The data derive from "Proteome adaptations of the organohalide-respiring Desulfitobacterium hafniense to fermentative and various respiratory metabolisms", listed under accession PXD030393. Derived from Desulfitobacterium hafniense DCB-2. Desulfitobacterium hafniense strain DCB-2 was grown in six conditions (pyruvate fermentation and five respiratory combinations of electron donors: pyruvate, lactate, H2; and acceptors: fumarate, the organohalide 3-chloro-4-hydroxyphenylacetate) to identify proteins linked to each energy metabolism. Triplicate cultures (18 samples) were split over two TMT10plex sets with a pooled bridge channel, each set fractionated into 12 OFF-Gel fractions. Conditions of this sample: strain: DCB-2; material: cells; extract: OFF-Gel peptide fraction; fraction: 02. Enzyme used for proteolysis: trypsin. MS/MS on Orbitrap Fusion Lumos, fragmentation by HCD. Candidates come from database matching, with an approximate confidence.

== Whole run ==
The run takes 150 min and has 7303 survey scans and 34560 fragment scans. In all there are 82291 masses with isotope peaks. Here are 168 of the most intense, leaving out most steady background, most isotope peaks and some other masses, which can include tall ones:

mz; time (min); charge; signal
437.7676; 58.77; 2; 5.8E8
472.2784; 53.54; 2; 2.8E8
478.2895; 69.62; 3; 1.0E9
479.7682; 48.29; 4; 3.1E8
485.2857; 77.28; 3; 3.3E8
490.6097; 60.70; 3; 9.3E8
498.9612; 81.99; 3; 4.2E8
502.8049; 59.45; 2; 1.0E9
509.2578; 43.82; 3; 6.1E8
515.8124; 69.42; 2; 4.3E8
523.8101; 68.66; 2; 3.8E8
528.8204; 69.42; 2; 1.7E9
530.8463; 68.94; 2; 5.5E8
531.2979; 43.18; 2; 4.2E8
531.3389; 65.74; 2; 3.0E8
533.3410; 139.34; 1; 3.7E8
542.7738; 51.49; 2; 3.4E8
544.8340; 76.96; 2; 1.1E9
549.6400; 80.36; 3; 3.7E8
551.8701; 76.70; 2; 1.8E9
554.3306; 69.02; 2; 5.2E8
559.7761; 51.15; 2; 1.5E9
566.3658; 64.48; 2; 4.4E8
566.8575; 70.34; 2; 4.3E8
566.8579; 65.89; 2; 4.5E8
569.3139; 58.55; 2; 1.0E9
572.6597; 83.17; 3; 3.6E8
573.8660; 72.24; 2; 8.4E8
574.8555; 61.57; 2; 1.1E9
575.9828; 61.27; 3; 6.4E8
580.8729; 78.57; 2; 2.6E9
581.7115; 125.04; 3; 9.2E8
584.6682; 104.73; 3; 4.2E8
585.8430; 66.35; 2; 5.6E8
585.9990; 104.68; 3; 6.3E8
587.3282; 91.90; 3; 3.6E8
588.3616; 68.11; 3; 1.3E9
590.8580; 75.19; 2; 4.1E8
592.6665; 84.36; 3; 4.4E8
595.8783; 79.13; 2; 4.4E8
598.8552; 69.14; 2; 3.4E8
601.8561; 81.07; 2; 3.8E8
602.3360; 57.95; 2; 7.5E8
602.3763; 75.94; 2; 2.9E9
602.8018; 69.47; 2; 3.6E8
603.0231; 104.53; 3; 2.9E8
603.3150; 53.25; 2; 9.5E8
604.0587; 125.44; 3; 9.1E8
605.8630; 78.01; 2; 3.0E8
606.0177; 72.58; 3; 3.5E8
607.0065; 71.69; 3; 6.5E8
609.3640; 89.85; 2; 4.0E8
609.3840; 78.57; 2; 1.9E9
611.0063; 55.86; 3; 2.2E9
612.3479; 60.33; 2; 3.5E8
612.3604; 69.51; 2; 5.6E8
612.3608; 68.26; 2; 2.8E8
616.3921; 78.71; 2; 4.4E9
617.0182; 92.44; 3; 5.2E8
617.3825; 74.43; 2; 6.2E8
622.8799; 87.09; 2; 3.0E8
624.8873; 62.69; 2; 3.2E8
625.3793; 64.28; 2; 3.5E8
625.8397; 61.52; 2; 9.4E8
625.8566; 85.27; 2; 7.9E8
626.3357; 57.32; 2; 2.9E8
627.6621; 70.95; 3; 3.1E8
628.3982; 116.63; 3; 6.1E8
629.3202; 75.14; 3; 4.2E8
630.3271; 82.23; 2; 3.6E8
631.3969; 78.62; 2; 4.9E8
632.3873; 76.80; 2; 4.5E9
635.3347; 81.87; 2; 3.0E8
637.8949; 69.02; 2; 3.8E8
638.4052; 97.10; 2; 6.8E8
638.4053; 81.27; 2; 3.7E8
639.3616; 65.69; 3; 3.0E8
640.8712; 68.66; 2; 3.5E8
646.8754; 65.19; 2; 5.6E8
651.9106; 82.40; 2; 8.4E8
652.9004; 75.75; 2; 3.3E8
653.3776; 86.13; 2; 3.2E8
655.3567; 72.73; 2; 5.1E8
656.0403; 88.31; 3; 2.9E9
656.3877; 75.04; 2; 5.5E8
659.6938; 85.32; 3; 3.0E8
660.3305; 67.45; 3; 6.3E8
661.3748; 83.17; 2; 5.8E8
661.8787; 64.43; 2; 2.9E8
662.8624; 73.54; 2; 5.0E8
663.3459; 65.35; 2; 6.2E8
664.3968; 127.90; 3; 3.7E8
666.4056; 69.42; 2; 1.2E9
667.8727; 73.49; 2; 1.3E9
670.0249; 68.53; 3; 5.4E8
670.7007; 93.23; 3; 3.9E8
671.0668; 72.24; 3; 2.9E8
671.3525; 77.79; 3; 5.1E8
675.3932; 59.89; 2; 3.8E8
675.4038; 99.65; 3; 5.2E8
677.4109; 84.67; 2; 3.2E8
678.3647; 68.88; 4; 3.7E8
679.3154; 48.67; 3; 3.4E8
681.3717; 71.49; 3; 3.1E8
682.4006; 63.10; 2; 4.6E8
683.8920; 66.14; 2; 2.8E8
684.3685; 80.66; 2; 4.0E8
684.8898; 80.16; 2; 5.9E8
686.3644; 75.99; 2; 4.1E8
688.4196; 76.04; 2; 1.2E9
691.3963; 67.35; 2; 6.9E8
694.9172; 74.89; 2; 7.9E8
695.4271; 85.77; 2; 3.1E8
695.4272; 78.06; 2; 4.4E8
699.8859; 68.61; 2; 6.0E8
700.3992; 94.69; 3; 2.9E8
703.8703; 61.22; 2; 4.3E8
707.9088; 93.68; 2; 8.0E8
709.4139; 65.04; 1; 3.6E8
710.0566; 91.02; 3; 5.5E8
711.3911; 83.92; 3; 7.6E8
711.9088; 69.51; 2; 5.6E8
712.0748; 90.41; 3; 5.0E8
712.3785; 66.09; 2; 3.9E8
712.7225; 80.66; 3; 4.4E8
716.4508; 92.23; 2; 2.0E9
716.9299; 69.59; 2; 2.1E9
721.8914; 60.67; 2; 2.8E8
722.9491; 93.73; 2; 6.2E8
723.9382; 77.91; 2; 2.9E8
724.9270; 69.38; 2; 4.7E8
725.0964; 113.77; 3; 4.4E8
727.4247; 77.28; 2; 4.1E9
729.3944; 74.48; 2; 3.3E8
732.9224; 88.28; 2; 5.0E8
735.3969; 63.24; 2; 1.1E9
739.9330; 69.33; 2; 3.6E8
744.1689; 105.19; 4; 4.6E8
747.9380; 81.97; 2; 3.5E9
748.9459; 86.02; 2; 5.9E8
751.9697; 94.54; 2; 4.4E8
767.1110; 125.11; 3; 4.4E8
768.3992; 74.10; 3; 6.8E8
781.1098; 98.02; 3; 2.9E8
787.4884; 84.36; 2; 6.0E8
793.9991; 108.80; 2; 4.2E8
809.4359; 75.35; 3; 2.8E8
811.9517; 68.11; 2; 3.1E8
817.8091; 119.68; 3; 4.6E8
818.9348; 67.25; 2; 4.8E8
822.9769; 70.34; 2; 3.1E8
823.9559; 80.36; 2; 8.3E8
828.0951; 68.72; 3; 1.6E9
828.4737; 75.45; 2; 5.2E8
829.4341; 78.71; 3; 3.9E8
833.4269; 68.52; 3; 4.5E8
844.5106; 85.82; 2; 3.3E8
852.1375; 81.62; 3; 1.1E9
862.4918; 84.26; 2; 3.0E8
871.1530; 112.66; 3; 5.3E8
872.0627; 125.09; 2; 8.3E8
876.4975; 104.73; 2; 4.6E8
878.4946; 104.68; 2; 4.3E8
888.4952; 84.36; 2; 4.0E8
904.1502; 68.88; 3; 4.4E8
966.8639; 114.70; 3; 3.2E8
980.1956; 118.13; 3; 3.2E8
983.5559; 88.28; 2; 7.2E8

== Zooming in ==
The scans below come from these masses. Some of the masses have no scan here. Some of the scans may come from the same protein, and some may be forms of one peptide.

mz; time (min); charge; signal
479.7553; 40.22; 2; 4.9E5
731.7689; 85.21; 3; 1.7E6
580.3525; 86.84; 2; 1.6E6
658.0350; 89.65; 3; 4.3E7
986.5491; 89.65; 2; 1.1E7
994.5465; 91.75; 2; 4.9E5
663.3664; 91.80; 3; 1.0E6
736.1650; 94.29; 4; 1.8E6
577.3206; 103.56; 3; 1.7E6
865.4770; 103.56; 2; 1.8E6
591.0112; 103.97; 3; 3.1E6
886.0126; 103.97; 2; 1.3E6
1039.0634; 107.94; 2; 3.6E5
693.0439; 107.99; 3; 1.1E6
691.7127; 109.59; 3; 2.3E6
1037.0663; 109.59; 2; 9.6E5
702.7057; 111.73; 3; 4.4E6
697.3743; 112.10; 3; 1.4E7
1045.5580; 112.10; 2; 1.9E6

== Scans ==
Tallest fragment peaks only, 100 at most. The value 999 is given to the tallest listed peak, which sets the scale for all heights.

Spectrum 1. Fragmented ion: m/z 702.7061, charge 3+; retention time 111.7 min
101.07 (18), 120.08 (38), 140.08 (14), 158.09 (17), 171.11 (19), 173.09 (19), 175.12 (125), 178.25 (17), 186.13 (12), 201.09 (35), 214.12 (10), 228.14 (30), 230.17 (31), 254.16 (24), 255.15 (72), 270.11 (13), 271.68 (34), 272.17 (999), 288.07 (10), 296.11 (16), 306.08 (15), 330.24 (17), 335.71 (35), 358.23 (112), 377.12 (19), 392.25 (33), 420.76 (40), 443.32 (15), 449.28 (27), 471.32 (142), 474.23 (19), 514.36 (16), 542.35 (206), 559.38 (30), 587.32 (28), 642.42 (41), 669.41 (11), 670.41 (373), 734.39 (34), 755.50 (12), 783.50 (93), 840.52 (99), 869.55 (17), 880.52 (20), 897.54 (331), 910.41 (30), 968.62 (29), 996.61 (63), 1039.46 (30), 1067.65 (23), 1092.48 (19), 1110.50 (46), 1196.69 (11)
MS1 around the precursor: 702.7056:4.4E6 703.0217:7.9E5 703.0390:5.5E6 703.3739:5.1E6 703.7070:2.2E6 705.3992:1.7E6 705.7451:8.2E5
Peaks accounted for: no assignments
Proposed peptide: unknown

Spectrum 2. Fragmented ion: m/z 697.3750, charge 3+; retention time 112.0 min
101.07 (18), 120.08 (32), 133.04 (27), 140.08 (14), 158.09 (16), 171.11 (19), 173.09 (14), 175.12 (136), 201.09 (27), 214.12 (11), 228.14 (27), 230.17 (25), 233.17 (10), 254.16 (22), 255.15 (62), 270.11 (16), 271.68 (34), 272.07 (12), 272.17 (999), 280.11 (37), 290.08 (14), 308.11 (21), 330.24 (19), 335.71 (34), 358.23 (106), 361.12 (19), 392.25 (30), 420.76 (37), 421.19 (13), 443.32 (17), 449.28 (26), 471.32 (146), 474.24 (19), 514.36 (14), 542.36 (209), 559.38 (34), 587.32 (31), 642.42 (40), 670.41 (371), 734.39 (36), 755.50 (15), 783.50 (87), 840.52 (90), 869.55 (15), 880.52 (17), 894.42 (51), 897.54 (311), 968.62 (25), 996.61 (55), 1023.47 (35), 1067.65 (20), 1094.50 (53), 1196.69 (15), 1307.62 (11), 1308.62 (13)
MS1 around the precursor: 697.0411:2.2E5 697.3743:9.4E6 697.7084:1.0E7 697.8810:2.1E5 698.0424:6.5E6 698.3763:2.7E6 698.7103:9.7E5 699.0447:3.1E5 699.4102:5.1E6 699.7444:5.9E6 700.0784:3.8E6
Peaks accounted for:
ion	m/z
Imm-Q	101.07
Imm-F	120.08
Imm-C(cam)	133.04
y1-NH3	158.09
internal LG	171.11
internal AE-CO	173.09
y1	175.12
internal AE	201.09
internal GGV	214.12
internal LGG	228.14
whole tag	230.17
y2-H2O	254.16
y2-NH3	255.15
internal EC[+57.0215]-H2O	272.07
y2	272.17
internal C[+57.0215]F-CO	280.11
internal EC[+57.0215]	290.08
internal C[+57.0215]F	308.11
a1	330.24
b1	358.23
internal AEC[+57.0215]	361.12
internal C[+57.0215]FL	421.19
a2	443.32
b2	471.32
y4	474.24
a3	514.36
b3	542.36
y5	587.32
a4	642.42
b4	670.41
y6	734.39
a5	755.50
b5	783.50
b6	840.52
a7	869.55
b7-NH3	880.52
y7	894.42
b7	897.54
a8	968.62
b8	996.61
y8	1023.47
b9	1067.65
y9	1094.50
b10	1196.69
y12	1307.62
y12 13C	1308.62
Proposed peptide: [+229.1629]-QLAQLGGVAEC[+57.0215]FLSDPR, 99%
From: Precorrin-8X methylmutase CbiC/CobH (Dhaf_1303, B8G241)

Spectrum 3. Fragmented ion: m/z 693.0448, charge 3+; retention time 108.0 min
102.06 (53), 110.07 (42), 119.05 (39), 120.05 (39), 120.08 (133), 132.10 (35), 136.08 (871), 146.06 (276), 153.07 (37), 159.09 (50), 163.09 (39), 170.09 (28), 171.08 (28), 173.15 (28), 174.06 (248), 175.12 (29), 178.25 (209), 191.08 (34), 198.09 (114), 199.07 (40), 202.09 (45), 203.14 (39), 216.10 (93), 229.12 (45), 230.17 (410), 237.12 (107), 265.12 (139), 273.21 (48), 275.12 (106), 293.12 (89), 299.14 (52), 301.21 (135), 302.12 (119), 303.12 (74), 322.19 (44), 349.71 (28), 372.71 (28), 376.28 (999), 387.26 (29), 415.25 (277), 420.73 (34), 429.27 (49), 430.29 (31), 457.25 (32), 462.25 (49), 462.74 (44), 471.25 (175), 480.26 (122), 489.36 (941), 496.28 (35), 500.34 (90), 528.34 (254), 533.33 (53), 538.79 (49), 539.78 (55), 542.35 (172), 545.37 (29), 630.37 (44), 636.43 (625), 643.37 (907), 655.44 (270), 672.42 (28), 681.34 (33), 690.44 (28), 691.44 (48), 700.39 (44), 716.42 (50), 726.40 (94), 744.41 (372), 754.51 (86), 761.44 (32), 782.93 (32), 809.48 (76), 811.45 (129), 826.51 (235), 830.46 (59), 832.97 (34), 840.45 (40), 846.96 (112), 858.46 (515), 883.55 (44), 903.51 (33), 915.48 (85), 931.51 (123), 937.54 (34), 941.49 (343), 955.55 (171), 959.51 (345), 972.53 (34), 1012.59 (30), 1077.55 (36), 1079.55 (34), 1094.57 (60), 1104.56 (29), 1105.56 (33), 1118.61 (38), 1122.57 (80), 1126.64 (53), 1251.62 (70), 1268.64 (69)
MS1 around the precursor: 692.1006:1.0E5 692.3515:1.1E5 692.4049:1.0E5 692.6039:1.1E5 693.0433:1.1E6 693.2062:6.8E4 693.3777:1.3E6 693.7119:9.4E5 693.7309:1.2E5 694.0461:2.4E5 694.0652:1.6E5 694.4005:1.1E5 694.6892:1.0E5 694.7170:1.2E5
Peaks accounted for:
ion	m/z
Imm-E	102.06
Imm-F	120.08
Imm-Y	136.08
Imm-W	159.09
internal TN-H2O	198.09
internal TN	216.10
internal LD	229.12
whole tag	230.17
internal TY-CO	237.12
internal TY	265.12
a1	273.21
internal YE	293.12
b1	301.21
y1	376.28
a2	387.26
b2	415.25
y2	489.36
a3	500.34
b3	528.34
y3	636.43
b4	643.37
a5	716.42
b5-H2O	726.40
b5	744.41
y4-NH3	809.48
y4	826.51
a6	830.46
b6-H2O	840.45
b6	858.46
a7	931.51
y5-H2O	937.54
b7-H2O	941.49
y5	955.55
b7	959.51
a8	1094.57
b8-H2O	1104.56
b8-H2O 13C	1105.56
y6	1118.61
b8	1122.57
b9	1251.62
Proposed peptide: [+229.1629]-ANLDTNTYEW[+3.9949]FIK[+229.1629], 90%
From: protein-glutamate O-methyltransferase (Dhaf_4203, B8FTW8)

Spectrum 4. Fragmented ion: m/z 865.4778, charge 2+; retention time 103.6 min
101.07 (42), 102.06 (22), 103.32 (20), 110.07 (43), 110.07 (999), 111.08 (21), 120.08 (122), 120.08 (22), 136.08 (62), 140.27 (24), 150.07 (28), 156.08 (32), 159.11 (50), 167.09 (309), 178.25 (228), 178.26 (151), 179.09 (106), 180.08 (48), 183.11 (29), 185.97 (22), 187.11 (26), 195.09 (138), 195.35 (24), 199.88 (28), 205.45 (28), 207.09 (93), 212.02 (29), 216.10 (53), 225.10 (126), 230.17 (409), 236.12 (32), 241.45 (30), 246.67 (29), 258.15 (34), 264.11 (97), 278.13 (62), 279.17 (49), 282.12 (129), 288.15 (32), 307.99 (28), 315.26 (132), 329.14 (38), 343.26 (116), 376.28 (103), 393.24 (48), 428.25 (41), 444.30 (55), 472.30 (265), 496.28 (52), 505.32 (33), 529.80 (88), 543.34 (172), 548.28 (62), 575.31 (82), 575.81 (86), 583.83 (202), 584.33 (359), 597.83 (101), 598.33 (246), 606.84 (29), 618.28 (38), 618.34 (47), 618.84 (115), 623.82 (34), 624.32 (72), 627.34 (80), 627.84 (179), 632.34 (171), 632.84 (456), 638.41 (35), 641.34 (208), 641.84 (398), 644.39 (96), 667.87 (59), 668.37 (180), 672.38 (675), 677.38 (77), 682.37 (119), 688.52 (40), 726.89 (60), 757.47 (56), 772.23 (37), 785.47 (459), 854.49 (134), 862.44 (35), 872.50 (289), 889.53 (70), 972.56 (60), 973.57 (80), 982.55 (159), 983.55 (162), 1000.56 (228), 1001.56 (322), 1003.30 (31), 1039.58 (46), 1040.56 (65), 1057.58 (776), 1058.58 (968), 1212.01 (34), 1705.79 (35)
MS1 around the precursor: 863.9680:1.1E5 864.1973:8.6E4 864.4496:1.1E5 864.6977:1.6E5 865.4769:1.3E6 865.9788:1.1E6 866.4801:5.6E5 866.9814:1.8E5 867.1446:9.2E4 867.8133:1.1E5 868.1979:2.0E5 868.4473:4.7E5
Peaks accounted for:
ion	m/z
Imm-Q	101.07
Imm-E	102.06
Imm-H	110.07
Imm-F	120.08
internal SV-CO	159.11
internal GH-CO	167.09
internal SV	187.11
internal GH	195.09
internal HS-H2O	207.09
internal SQ	216.10
internal HS	225.10
whole tag	230.17
internal SVA	258.15
internal GHS-H2O	264.11
y2	279.17
internal GHS	282.12
a1	315.26
b1	343.26
a2	444.30
b2	472.30
b3	543.34
b9²⁺	597.83
b10-H2O²⁺	632.34
b10²⁺	641.34
a4	644.39
b4	672.38
a5	757.47
b5	785.47
b6-H2O	854.49
b6	872.50
a7	972.56
b7-H2O	982.55
b7-H2O 13C	983.55
b7	1000.56
b8-H2O	1039.58
b8-NH3	1040.56
b8	1057.58
b8 13C	1058.58
Proposed peptide: [+229.1629]-IEAELSQGHSVAFL, 99%
From: Precorrin-2 C20-methyltransferase (Dhaf_1297, B8G235)

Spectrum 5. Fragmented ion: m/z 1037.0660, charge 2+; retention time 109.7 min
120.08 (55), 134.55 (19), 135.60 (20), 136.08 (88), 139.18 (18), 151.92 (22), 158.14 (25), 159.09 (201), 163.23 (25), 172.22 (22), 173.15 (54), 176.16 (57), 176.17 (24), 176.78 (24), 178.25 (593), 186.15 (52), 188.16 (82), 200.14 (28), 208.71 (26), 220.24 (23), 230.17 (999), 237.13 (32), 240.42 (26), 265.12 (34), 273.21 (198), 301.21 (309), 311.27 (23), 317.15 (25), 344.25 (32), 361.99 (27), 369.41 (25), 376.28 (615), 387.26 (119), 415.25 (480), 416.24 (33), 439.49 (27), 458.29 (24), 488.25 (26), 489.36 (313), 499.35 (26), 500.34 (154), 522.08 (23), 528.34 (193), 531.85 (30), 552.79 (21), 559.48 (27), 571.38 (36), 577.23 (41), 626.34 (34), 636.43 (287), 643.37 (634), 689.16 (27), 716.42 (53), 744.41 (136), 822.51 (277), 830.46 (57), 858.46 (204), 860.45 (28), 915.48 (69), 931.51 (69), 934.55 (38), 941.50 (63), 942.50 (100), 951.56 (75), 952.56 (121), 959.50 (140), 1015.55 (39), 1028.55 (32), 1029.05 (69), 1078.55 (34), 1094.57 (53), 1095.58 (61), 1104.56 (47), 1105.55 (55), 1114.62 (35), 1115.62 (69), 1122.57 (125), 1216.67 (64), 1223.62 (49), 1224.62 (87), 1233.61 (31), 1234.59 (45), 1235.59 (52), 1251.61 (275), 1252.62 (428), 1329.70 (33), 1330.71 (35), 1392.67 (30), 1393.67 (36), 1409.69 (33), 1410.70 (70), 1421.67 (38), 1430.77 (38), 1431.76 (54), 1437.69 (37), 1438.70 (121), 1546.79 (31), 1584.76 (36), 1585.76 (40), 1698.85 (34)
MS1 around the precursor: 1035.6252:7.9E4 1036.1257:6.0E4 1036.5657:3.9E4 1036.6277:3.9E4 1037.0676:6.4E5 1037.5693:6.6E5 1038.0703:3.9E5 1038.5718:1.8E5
Against scan 3, the neutral mass is about 4.00 Da lighter. Shared peaks include scan 3's b5, b6, b7, b8, b9, y1, y2 and y3. Shifted by that mass: that scan's y4 to 822.51, y5 to 951.56, y6 to 1114.62.
Peaks accounted for:
ion	m/z
Imm-F	120.08
Imm-Y	136.08
Imm-W	159.09
whole tag	230.17
internal TY-CO	237.13
internal TY	265.12
a1	273.21
b1	301.21
internal TNT	317.15
y1	376.28
a2	387.26
b2	415.25
y2	489.36
a3	500.34
b3	528.34
b4-NH3	626.34
y3	636.43
b4	643.37
a5	716.42
b5	744.41
y4	822.51
a6	830.46
b6	858.46
a7	931.51
b7-H2O	941.50
y5	951.56
b7	959.50
precursor-NH3²⁺	1028.55
precursor-NH3²⁺ 13C	1029.05
a8	1094.57
a8 13C	1095.58
b8-H2O	1104.56
b8-NH3	1105.55
y6	1114.62
b8	1122.57
a9	1223.62
b9-H2O	1233.61
b9-NH3	1234.59
b9-NH3 13C	1235.59
b9	1251.61
a10	1409.69
y9	1430.77
y9 13C	1431.76
b10	1437.69
b11	1584.76
b11 13C	1585.76
Proposed peptide: [+229.1629]-ANLDTNTYEWFIK[+229.1629], 99%
From: protein-glutamate O-methyltransferase (Dhaf_4203, B8FTW8)

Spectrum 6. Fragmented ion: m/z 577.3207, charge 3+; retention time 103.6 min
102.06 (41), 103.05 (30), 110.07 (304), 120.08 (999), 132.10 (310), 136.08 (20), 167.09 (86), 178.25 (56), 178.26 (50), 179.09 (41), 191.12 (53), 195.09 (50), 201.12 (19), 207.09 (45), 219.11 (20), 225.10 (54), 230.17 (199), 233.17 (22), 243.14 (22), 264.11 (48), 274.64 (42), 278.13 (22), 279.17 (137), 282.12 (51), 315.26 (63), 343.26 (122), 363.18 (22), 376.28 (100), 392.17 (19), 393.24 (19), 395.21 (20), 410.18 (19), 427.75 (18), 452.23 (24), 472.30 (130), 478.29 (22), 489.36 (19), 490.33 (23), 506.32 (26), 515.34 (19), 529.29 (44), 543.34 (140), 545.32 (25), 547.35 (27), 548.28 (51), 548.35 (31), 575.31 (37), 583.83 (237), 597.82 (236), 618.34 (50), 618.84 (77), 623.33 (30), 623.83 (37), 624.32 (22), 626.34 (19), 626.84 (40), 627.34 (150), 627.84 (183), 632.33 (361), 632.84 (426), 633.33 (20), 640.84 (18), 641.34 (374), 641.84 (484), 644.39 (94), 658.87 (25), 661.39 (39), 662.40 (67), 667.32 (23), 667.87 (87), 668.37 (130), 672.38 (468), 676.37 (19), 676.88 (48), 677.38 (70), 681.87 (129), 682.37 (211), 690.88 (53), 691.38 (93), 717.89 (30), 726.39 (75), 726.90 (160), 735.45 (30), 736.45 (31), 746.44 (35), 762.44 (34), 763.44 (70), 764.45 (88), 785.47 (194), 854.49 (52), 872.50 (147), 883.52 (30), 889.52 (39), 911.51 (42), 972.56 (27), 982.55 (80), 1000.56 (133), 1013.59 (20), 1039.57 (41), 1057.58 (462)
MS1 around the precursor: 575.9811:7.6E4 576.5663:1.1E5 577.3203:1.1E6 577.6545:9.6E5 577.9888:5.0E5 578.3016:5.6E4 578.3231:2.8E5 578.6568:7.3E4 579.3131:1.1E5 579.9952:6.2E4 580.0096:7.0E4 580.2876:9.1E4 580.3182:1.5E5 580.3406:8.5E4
The same neutral mass as scan 4, at another charge and at about the same time. Recurring here: that scan's b4, b5, b6, b7, b8, b9²⁺, b10²⁺ and y2.
Peaks accounted for:
ion	m/z
Imm-E	102.06
Imm-H	110.07
Imm-F	120.08
y1	132.10
internal GH-CO	167.09
internal AF-CO	191.12
internal GH	195.09
internal LS	201.12
internal HS-H2O	207.09
internal AF	219.11
internal HS	225.10
whole tag	230.17
internal EL	243.14
internal GHS-H2O	264.11
y2	279.17
internal GHS	282.12
a1	315.26
b1	343.26
internal HSVA	395.21
internal SQGH	410.18
b2	472.30
a3	515.34
b3	543.34
b9²⁺	597.82
b10-H2O²⁺	632.33
b10-H2O²⁺ 13C	632.84
b10²⁺	641.34
b10²⁺ 13C	641.84
a4	644.39
b4	672.38
b11-H2O²⁺	681.87
b11-H2O²⁺ 13C	682.37
b11²⁺	690.88
b12²⁺	726.39
b5	785.47
b6-H2O	854.49
b6	872.50
a7	972.56
b7-H2O	982.55
b7	1000.56
b8-H2O	1039.57
b8	1057.58
Proposed peptide: [+229.1629]-IEAELSQGHSVAFL, 99%
From: Precorrin-2 C20-methyltransferase (Dhaf_1297, B8G235)

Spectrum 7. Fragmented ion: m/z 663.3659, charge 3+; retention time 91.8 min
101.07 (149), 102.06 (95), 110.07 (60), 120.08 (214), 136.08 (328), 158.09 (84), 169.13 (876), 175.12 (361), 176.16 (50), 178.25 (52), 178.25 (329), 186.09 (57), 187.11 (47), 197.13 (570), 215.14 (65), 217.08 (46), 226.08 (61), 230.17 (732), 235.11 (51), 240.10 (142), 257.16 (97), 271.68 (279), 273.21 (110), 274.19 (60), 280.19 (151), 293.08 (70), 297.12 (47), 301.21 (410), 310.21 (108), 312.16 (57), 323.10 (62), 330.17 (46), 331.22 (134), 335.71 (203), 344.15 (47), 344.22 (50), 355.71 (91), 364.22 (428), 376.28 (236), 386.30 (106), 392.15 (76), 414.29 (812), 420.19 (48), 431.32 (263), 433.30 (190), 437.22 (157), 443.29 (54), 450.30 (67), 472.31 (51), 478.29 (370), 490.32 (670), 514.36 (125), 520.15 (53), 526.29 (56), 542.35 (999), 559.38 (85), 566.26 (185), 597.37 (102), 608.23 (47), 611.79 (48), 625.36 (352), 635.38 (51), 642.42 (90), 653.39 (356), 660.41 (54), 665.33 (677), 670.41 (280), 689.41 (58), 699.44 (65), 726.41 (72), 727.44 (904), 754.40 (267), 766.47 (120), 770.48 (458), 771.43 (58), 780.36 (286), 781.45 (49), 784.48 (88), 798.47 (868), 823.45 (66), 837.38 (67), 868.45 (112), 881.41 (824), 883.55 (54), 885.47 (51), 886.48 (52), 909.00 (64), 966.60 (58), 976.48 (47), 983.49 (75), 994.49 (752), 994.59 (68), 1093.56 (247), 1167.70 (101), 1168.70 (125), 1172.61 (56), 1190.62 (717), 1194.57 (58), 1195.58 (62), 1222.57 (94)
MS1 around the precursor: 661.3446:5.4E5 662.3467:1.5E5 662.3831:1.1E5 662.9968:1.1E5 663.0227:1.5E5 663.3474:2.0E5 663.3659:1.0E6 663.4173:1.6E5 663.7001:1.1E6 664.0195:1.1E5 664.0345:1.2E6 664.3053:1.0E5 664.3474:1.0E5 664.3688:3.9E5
Peaks accounted for:
ion	m/z
Imm-Q	101.07
Imm-E	102.06
y1-NH3	158.09
internal PV-CO	169.13
y1	175.12
internal QG	186.09
internal PV	197.13
internal IT	215.14
internal TD	217.08
whole tag	230.17
y2-NH3	257.16
a1	273.21
y2	274.19
internal EM[+31.9898]	293.08
b1	301.21
internal PVI	310.21
internal ITD-H2O	312.16
internal ITD	330.17
internal DVE	344.15
a2	386.30
internal VEM[+31.9898]	392.15
b2	414.29
y3-NH3	420.19
y3	437.22
a3	514.36
internal PVITD	526.29
b3	542.35
y4	566.26
internal PVITDV	625.36
a4	642.42
b4-NH3	653.39
y5	665.33
b4	670.41
a5	699.44
b5	727.44
a6	770.48
y6	780.36
b6-NH3	781.45
b6	798.47
y7	881.41
a8	966.60
y8-H2O	976.48
y8	994.49
b8	994.59
y9	1093.56
y10-H2O	1172.61
y10	1190.62
Proposed peptide: [+229.1629]-ALQQGAPVITDVEM[+31.9898]VR, 90%
From: Precorrin-8X methylmutase CbiC/CobH (Dhaf_1303, B8G241)

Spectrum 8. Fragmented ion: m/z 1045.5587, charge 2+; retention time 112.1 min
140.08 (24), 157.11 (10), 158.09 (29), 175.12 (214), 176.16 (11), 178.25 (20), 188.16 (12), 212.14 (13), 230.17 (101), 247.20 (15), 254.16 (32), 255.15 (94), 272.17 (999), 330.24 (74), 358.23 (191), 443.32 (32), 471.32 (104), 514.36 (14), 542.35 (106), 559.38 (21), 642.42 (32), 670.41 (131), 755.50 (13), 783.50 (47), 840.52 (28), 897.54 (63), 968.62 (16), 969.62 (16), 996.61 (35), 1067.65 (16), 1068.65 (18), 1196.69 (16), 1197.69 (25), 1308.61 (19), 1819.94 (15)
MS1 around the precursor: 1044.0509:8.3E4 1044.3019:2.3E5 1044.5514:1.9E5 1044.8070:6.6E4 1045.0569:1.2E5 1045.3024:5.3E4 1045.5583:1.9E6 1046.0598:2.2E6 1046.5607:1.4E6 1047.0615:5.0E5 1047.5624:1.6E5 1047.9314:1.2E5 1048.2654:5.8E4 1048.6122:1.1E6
Same neutral mass as scan 2, in a different charge state and at about the same time. Shared peaks include that scan's b5, b6, b7, b8, b9, b10, y1 and y2.
Peaks accounted for:
ion	m/z
y1-H2O	157.11
y1-NH3	158.09
y1	175.12
whole tag	230.17
y2-H2O	254.16
y2-NH3	255.15
y2	272.17
a1	330.24
b1	358.23
a2	443.32
b2	471.32
a3	514.36
b3	542.35
a4	642.42
b4	670.41
a5	755.50
b5	783.50
b6	840.52
b7	897.54
a8	968.62
a8 13C	969.62
b8	996.61
b9	1067.65
b9 13C	1068.65
b10	1196.69
Proposed peptide: [+229.1629]-QLAQLGGVAEC[+57.0215]FLSDPR, 99%
From: Precorrin-8X methylmutase CbiC/CobH (Dhaf_1303, B8G241)

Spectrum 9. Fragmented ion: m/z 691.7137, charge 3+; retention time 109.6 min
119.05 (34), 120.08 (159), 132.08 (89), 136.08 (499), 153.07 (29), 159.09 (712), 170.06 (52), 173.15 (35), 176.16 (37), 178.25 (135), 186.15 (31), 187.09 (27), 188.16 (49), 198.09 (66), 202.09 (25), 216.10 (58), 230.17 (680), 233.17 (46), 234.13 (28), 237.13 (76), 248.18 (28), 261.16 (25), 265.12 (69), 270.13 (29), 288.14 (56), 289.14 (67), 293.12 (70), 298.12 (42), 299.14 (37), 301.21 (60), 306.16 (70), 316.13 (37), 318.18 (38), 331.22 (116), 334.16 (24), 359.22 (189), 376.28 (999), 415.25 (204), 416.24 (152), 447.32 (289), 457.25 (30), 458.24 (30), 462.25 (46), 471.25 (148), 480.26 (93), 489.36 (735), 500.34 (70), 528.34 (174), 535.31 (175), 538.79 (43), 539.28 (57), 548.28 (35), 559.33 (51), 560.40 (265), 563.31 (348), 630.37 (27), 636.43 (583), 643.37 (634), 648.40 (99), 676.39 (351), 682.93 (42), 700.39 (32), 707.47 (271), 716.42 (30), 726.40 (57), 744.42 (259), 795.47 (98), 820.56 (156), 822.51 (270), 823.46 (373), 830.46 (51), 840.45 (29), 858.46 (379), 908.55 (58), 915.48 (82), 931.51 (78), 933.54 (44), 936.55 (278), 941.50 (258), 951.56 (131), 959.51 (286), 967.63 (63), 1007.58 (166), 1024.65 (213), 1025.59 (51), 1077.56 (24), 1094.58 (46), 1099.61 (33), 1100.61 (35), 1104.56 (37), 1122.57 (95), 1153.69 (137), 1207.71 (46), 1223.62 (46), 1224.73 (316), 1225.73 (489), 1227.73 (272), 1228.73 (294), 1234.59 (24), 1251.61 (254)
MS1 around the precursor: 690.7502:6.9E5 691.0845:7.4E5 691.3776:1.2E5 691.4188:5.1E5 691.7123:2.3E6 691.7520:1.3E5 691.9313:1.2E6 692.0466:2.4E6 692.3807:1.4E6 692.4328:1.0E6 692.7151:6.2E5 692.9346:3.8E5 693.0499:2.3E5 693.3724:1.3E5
Same neutral mass as scan 5, at another charge and at about the same time. The peaks in common include that scan's b7, b8, b9, y1, y2, y3, y4 and y5.
Peaks accounted for:
ion	m/z
Imm-F	120.08
Imm-Y	136.08
Imm-W	159.09
internal TN-H2O	198.09
internal TN	216.10
whole tag	230.17
internal FI-CO	233.17
internal TY-CO	237.13
internal FI	261.16
internal TY	265.12
internal EW-CO	288.14
internal YE	293.12
internal EW-H2O	298.12
b1	301.21
internal WF-CO	306.16
internal EW	316.13
internal WF	334.16
y1	376.28
b2	415.25
y2	489.36
a3	500.34
b3	528.34
y3	636.43
b4	643.37
a5	716.42
b5-H2O	726.40
b5	744.42
y4	822.51
a6	830.46
b6-H2O	840.45
b6	858.46
a7	931.51
y5-H2O	933.54
b7-H2O	941.50
y5	951.56
b7	959.51
a8	1094.58
b8-H2O	1104.56
b8	1122.57
a9	1223.62
b9-NH3	1234.59
b9	1251.61
Proposed peptide: [+229.1629]-ANLDTNTYEWFIK[+229.1629], 99%
From: protein-glutamate O-methyltransferase (Dhaf_4203, B8FTW8)

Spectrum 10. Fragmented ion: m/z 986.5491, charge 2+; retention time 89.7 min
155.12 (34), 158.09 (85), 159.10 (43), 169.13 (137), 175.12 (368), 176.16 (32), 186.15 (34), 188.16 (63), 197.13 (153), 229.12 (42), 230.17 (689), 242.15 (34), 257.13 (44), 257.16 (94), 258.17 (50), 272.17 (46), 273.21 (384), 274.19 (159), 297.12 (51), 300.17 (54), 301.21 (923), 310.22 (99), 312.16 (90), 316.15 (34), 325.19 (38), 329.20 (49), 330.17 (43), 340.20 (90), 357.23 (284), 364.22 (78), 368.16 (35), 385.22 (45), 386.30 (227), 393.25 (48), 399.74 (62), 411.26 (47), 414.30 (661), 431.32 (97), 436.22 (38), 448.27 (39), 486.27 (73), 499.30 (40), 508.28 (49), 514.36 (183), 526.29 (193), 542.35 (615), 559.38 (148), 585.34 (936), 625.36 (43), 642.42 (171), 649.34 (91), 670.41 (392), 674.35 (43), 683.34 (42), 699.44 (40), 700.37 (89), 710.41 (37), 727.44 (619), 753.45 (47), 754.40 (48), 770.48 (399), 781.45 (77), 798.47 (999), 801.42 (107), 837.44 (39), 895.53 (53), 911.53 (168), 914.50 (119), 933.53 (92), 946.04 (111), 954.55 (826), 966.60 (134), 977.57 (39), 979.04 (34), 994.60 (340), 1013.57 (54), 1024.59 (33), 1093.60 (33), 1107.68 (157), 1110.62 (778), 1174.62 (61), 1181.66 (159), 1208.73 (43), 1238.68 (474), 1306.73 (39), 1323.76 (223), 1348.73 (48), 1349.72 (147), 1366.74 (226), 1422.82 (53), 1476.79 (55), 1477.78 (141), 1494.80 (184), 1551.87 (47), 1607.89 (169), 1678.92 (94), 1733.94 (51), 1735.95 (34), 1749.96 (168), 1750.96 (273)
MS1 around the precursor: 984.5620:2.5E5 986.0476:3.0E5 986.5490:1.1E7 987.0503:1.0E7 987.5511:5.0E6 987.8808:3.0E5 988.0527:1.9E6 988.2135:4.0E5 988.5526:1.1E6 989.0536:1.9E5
Against scan 7, the neutral mass is about 15.99 Da lighter. Shared peaks include scan 7's b2, b3, b4, b5, b6, b8, y1 and y2. Shifted by that mass: scan 7's y5 to 649.34, y10 to 1174.62.
Peaks accounted for:
ion	m/z
y1-NH3	158.09
internal PV-CO	169.13
y1	175.12
internal PV	197.13
internal VE	229.12
whole tag	230.17
internal LQ	242.15
internal QQ	257.13
y2-NH3	257.16
a1	273.21
y2	274.19
b1	301.21
internal PVI	310.22
internal ITD-H2O	312.16
internal TDV	316.15
internal GAPV	325.19
internal ITD	330.17
y3-CH4SO	357.23
a2	386.30
internal PVIT	411.26
b2	414.30
y4-CH4SO	486.27
a3	514.36
internal PVITD	526.29
b3	542.35
y5-CH4SO	585.34
internal PVITDV	625.36
a4	642.42
y5	649.34
b4	670.41
a5	699.44
y6-CH4SO	700.37
b5-NH3	710.41
b5	727.44
a6	770.48
b6-NH3	781.45
b6	798.47
y7-CH4SO	801.42
b7	895.53
y8-CH4SO	914.50
precursor-CH4SO²⁺	954.55
a8	966.60
b8-NH3	977.57
b8	994.60
y9-CH4SO	1013.57
b9	1107.68
y10-CH4SO	1110.62
y10	1174.62
y11-CH4SO	1181.66
b10	1208.73
y12-CH4SO	1238.68
b11-NH3	1306.73
b11	1323.76
y13-CH4SO	1366.74
b12	1422.82
y14-CH4SO	1494.80
b13	1551.87
y15-CH4SO	1607.89
Proposed peptide: [+229.1629]-ALQQGAPVITDVEM[+15.9949]VR, 99%
From: Precorrin-8X methylmutase CbiC/CobH (Dhaf_1303, B8G241)

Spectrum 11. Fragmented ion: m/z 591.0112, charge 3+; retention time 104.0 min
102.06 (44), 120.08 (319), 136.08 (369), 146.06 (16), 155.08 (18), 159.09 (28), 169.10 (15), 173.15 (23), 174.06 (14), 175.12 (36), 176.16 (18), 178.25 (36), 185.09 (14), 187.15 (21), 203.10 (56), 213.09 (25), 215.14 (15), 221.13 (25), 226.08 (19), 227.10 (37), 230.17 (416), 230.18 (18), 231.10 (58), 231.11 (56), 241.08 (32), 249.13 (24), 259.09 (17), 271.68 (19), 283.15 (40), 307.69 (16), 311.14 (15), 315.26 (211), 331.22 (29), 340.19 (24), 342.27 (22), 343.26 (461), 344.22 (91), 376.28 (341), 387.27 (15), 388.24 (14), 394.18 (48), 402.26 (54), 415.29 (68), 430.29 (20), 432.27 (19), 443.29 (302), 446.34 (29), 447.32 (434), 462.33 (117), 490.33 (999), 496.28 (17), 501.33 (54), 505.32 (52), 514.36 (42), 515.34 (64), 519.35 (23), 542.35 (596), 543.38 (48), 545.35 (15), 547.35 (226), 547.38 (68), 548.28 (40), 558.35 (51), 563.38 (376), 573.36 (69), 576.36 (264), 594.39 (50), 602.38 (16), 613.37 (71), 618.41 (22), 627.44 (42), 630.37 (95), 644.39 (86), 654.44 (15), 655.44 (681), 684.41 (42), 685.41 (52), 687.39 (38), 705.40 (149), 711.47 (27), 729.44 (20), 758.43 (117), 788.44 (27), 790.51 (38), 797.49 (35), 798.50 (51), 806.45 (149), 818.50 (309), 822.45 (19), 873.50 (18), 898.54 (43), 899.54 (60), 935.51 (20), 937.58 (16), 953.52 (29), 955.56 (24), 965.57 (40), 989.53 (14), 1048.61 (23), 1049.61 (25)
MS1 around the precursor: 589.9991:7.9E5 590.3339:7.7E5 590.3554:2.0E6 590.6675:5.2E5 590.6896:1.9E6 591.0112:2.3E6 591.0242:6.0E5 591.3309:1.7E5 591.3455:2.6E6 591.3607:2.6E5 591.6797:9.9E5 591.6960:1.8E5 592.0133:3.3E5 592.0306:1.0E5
Peaks accounted for:
ion	m/z
Imm-E	102.06
Imm-F	120.08
Imm-Y	136.08
internal TE-CO	203.10
internal TE-H2O	213.09
internal FT-CO	221.13
whole tag	230.17
internal TE	231.10
internal FT-H2O	231.11
internal EE-H2O	241.08
internal FT	249.13
internal EE	259.09
internal YF-CO	283.15
internal YF	311.14
b1	344.22
y1	376.28
a2	415.29
y2-NH3	430.29
b2	443.29
y2	447.32
a3	514.36
b3	542.35
y3-H2O	558.35
y3	576.36
a4	627.44
b4	655.44
y4-H2O	687.39
y4	705.40
y5-H2O	788.44
a5	790.51
y5	806.45
b5	818.50
y6-H2O	935.51
a6	937.58
y6	953.52
b6	965.57
b7-H2O	1048.61
b7-H2O 13C	1049.61
Proposed peptide: [+229.1629]-NVVIYFTEEAK[+229.1629], 99%
From: protein-glutamate O-methyltransferase (Dhaf_4203, B8FTW8)

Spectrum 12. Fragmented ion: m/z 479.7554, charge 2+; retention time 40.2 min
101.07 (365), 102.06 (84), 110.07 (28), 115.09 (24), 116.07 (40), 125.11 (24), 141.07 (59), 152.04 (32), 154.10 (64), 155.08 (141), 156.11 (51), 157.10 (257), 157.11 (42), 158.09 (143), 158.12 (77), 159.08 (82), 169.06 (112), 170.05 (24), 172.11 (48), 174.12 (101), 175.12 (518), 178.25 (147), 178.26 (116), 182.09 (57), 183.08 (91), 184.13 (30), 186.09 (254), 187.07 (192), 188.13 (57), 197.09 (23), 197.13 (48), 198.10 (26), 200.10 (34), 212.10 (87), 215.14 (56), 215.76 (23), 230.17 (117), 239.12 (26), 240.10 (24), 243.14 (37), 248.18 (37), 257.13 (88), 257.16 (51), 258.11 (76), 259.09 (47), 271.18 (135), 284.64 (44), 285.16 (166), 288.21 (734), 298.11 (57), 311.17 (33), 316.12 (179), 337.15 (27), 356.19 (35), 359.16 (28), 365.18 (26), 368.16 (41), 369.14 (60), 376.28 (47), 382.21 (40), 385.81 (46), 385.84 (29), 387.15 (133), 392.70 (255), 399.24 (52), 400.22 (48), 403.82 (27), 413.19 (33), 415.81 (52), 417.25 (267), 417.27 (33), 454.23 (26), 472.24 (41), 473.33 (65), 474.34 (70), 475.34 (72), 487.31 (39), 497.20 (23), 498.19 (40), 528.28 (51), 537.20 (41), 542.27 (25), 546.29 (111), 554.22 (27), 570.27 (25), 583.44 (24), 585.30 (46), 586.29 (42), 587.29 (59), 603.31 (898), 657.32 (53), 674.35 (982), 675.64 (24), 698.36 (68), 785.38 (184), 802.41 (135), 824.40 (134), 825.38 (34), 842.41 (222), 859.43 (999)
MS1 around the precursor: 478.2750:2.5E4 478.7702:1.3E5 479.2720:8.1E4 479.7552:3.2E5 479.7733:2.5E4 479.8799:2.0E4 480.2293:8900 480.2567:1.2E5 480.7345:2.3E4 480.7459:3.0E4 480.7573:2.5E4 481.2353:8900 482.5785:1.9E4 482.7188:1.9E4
Peaks accounted for:
ion	m/z
Imm-Q	101.07
Imm-E	102.06
b2	157.10
y1-H2O	157.11
y1-NH3	158.09
internal GE-CO	159.08
internal GE-H2O	169.06
internal QA-CO	172.11
y1	175.12
internal GQ	186.09
internal GE	187.07
internal QA	200.10
internal EI-CO	215.14
internal AGE-H2O	240.10
internal EI	243.14
internal GQA	257.13
a3	257.16
internal AGE	258.11
internal EE	259.09
y2-NH3	271.18
b3	285.16
y2	288.21
internal GEE-H2O	298.11
internal GEE	316.12
b4	356.19
internal AGEE	387.15
y7-H2O²⁺	392.70
y3-H2O	399.24
y3-NH3	400.22
y3	417.25
y4-H2O	528.28
y4	546.29
y5-H2O	585.30
y5-NH3	586.29
y5	603.31
y6-NH3	657.32
y6	674.35
y7-NH3	785.38
y7	802.41
y8-NH3	842.41
y8	859.43
Proposed peptide: VGQAGEEIR, 99%
From: Precorrin-2 C20-methyltransferase (Dhaf_1297, B8G235)

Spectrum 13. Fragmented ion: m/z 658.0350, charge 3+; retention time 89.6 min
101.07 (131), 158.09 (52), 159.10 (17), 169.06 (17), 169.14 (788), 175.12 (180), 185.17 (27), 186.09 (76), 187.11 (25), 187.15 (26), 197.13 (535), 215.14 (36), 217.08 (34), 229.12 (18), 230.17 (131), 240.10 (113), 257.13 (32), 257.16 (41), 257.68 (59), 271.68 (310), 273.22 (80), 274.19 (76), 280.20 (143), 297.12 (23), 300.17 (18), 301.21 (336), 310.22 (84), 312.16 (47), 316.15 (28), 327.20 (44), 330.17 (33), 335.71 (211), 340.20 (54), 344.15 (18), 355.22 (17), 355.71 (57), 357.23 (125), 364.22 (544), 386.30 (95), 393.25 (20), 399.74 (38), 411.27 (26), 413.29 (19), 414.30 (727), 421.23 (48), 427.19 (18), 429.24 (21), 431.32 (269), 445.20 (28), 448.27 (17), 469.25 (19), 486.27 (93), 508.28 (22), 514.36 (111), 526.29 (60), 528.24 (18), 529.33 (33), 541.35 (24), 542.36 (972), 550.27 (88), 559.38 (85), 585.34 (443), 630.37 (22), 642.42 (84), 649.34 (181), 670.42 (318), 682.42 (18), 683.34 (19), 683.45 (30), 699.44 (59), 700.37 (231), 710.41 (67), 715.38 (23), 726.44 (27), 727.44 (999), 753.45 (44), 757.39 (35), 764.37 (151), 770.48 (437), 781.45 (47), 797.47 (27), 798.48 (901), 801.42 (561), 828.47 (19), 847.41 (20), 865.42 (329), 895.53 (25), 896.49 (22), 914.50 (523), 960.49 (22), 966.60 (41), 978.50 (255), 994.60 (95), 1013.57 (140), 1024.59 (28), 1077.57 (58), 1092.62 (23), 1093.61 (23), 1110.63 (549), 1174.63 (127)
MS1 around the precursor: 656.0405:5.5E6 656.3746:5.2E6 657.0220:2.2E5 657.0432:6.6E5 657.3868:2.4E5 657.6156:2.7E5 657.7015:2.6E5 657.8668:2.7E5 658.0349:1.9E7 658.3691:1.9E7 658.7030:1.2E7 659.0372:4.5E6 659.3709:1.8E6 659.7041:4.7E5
Same neutral mass as scan 10, at another charge and at about the same time. Recurring here: scan 10's b5, b6, b7, b8, y1, y2, y5 and y10.
Peaks accounted for:
ion	m/z
Imm-Q	101.07
y1-NH3	158.09
internal PV-CO	169.14
y1	175.12
internal QG	186.09
internal IT-CO	187.15
internal PV	197.13
internal IT	215.14
internal TD	217.08
internal VE	229.12
whole tag	230.17
internal QQ	257.13
y2-NH3	257.16
a1	273.22
y2	274.19
b1	301.21
internal PVI	310.22
internal ITD-H2O	312.16
internal TDV	316.15
internal ITD	330.17
internal DVE	344.15
y3-CH4SO	357.23
a2	386.30
internal PVIT	411.27
b2	414.30
y3	421.23
internal VITD	429.24
internal TDVE	445.20
y4-CH4SO	486.27
a3	514.36
internal PVITD	526.29
b3	542.36
y4	550.27
y5-CH4SO	585.34
a4	642.42
y5	649.34
b4	670.42
a5	699.44
y6-CH4SO	700.37
b5-NH3	710.41
b5	727.44
y6	764.37
a6	770.48
b6-NH3	781.45
b6	798.48
y7-CH4SO	801.42
y7-H2O	847.41
y7	865.42
b7	895.53
y8-CH4SO	914.50
y8-H2O	960.49
a8	966.60
y8	978.50
b8	994.60
y9-CH4SO	1013.57
y9	1077.57
y10-CH4SO	1110.63
y10	1174.63
Proposed peptide: [+229.1629]-ALQQGAPVITDVEM[+15.9949]VR, 99%
From: Precorrin-8X methylmutase CbiC/CobH (Dhaf_1303, B8G241)

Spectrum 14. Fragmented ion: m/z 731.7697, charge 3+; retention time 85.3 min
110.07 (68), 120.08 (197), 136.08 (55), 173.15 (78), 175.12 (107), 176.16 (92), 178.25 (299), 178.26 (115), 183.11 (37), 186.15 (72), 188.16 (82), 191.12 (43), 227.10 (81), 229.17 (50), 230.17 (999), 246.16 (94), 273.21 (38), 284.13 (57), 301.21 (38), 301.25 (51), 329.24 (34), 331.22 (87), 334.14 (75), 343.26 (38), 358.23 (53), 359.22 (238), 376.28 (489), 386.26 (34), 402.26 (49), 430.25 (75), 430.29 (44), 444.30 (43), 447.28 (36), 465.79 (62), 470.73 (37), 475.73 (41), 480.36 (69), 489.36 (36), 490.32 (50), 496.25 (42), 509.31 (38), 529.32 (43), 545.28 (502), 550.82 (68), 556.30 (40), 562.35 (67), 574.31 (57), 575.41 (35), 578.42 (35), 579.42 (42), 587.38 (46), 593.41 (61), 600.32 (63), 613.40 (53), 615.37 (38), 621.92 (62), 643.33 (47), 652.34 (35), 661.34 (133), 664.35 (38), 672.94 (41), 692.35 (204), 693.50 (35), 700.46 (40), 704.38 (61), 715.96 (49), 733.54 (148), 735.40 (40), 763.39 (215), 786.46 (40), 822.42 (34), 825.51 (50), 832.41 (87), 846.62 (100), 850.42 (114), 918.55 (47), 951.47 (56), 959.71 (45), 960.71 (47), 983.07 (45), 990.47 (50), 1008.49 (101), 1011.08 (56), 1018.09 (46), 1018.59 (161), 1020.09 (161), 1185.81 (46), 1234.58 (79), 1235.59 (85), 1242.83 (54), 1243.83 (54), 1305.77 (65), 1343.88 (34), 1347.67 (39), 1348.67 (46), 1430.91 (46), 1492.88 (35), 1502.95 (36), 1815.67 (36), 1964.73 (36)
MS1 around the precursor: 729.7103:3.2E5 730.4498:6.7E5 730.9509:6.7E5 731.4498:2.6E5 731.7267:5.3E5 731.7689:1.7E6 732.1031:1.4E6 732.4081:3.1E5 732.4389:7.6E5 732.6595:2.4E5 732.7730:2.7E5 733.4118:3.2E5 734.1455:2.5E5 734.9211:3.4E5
Peaks accounted for:
ion	m/z
Imm-F	120.08
whole tag	230.17
internal GPE	284.13
a1	331.22
internal ADF	334.14
b1	359.22
y1	376.28
a2	402.26
b2	430.25
y4²⁺	480.36
b3	545.28
y6²⁺	593.41
y7-NH3²⁺	613.40
y7²⁺	621.92
a4	664.35
b4	692.35
y9²⁺	715.96
y2	733.54
b5	763.39
a6	822.42
b6-H2O	832.41
y3	846.62
b6	850.42
b7	951.47
y4	959.71
y4 13C	960.71
b8-H2O	990.47
b8	1008.49
y6	1185.81
b10	1234.58
b10 13C	1235.59
y7	1242.83
y7 13C	1243.83
y8	1343.88
b11	1347.67
b11 13C	1348.67
y9	1430.91
Proposed peptide: [+229.1629]-EADFASTGPEIIK[+229.1629]K[+229.1629], 99%
From: protein-glutamate O-methyltransferase (Dhaf_4203, B8FTW8)

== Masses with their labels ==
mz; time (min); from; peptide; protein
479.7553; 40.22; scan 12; VGQAGEEIR; Precorrin-2 C20-methyltransferase (B8G235)
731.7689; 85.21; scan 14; [+229.1629]-EADFASTGPEIIK[+229.1629]K[+229.1629]; protein-glutamate O-methyltransferase (B8FTW8)
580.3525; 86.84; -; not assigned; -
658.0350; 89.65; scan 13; [+229.1629]-ALQQGAPVITDVEM[+15.9949]VR; Precorrin-8X methylmutase CbiC/CobH (B8G241)
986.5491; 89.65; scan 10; [+229.1629]-ALQQGAPVITDVEM[+15.9949]VR; Precorrin-8X methylmutase CbiC/CobH (B8G241)
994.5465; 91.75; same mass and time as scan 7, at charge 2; [+229.1629]-ALQQGAPVITDVEM[+31.9898]VR; Precorrin-8X methylmutase CbiC/CobH (B8G241)
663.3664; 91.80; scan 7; [+229.1629]-ALQQGAPVITDVEM[+31.9898]VR; Precorrin-8X methylmutase CbiC/CobH (B8G241)
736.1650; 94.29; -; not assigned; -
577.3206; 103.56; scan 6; [+229.1629]-IEAELSQGHSVAFL; Precorrin-2 C20-methyltransferase (B8G235)
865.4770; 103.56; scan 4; [+229.1629]-IEAELSQGHSVAFL; Precorrin-2 C20-methyltransferase (B8G235)
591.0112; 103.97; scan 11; [+229.1629]-NVVIYFTEEAK[+229.1629]; protein-glutamate O-methyltransferase (B8FTW8)
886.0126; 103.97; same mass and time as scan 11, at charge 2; [+229.1629]-NVVIYFTEEAK[+229.1629]; protein-glutamate O-methyltransferase (B8FTW8)
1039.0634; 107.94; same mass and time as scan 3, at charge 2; [+229.1629]-ANLDTNTYEW[+3.9949]FIK[+229.1629]; protein-glutamate O-methyltransferase (B8FTW8)
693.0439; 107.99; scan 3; [+229.1629]-ANLDTNTYEW[+3.9949]FIK[+229.1629]; protein-glutamate O-methyltransferase (B8FTW8)
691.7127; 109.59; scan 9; [+229.1629]-ANLDTNTYEWFIK[+229.1629]; protein-glutamate O-methyltransferase (B8FTW8)
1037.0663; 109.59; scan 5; [+229.1629]-ANLDTNTYEWFIK[+229.1629]; protein-glutamate O-methyltransferase (B8FTW8)
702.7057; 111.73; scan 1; not assigned; -
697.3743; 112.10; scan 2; [+229.1629]-QLAQLGGVAEC[+57.0215]FLSDPR; Precorrin-8X methylmutase CbiC/CobH (B8G241)
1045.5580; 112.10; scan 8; [+229.1629]-QLAQLGGVAEC[+57.0215]FLSDPR; Precorrin-8X methylmutase CbiC/CobH (B8G241)

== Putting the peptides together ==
- Scans 2, 7, 8, 10 and 13: 2 peptides of Precorrin-8X methylmutase CbiC/CobH (Dhaf_1303, B8G241). These scans cover residues 64-79 and 86-102 of its 212 residues.
- Scans 3, 5, 9, 11 and 14: 3 peptides of protein-glutamate O-methyltransferase (Dhaf_4203, B8FTW8). These scans cover residues 2-14, 152-165 and 207-217 of its 264 residues.
- Scans 4, 6 and 12: 2 peptides of Precorrin-2 C20-methyltransferase (Dhaf_1297, B8G235). These scans cover residues 101-114 and 215-223 of its 247 residues.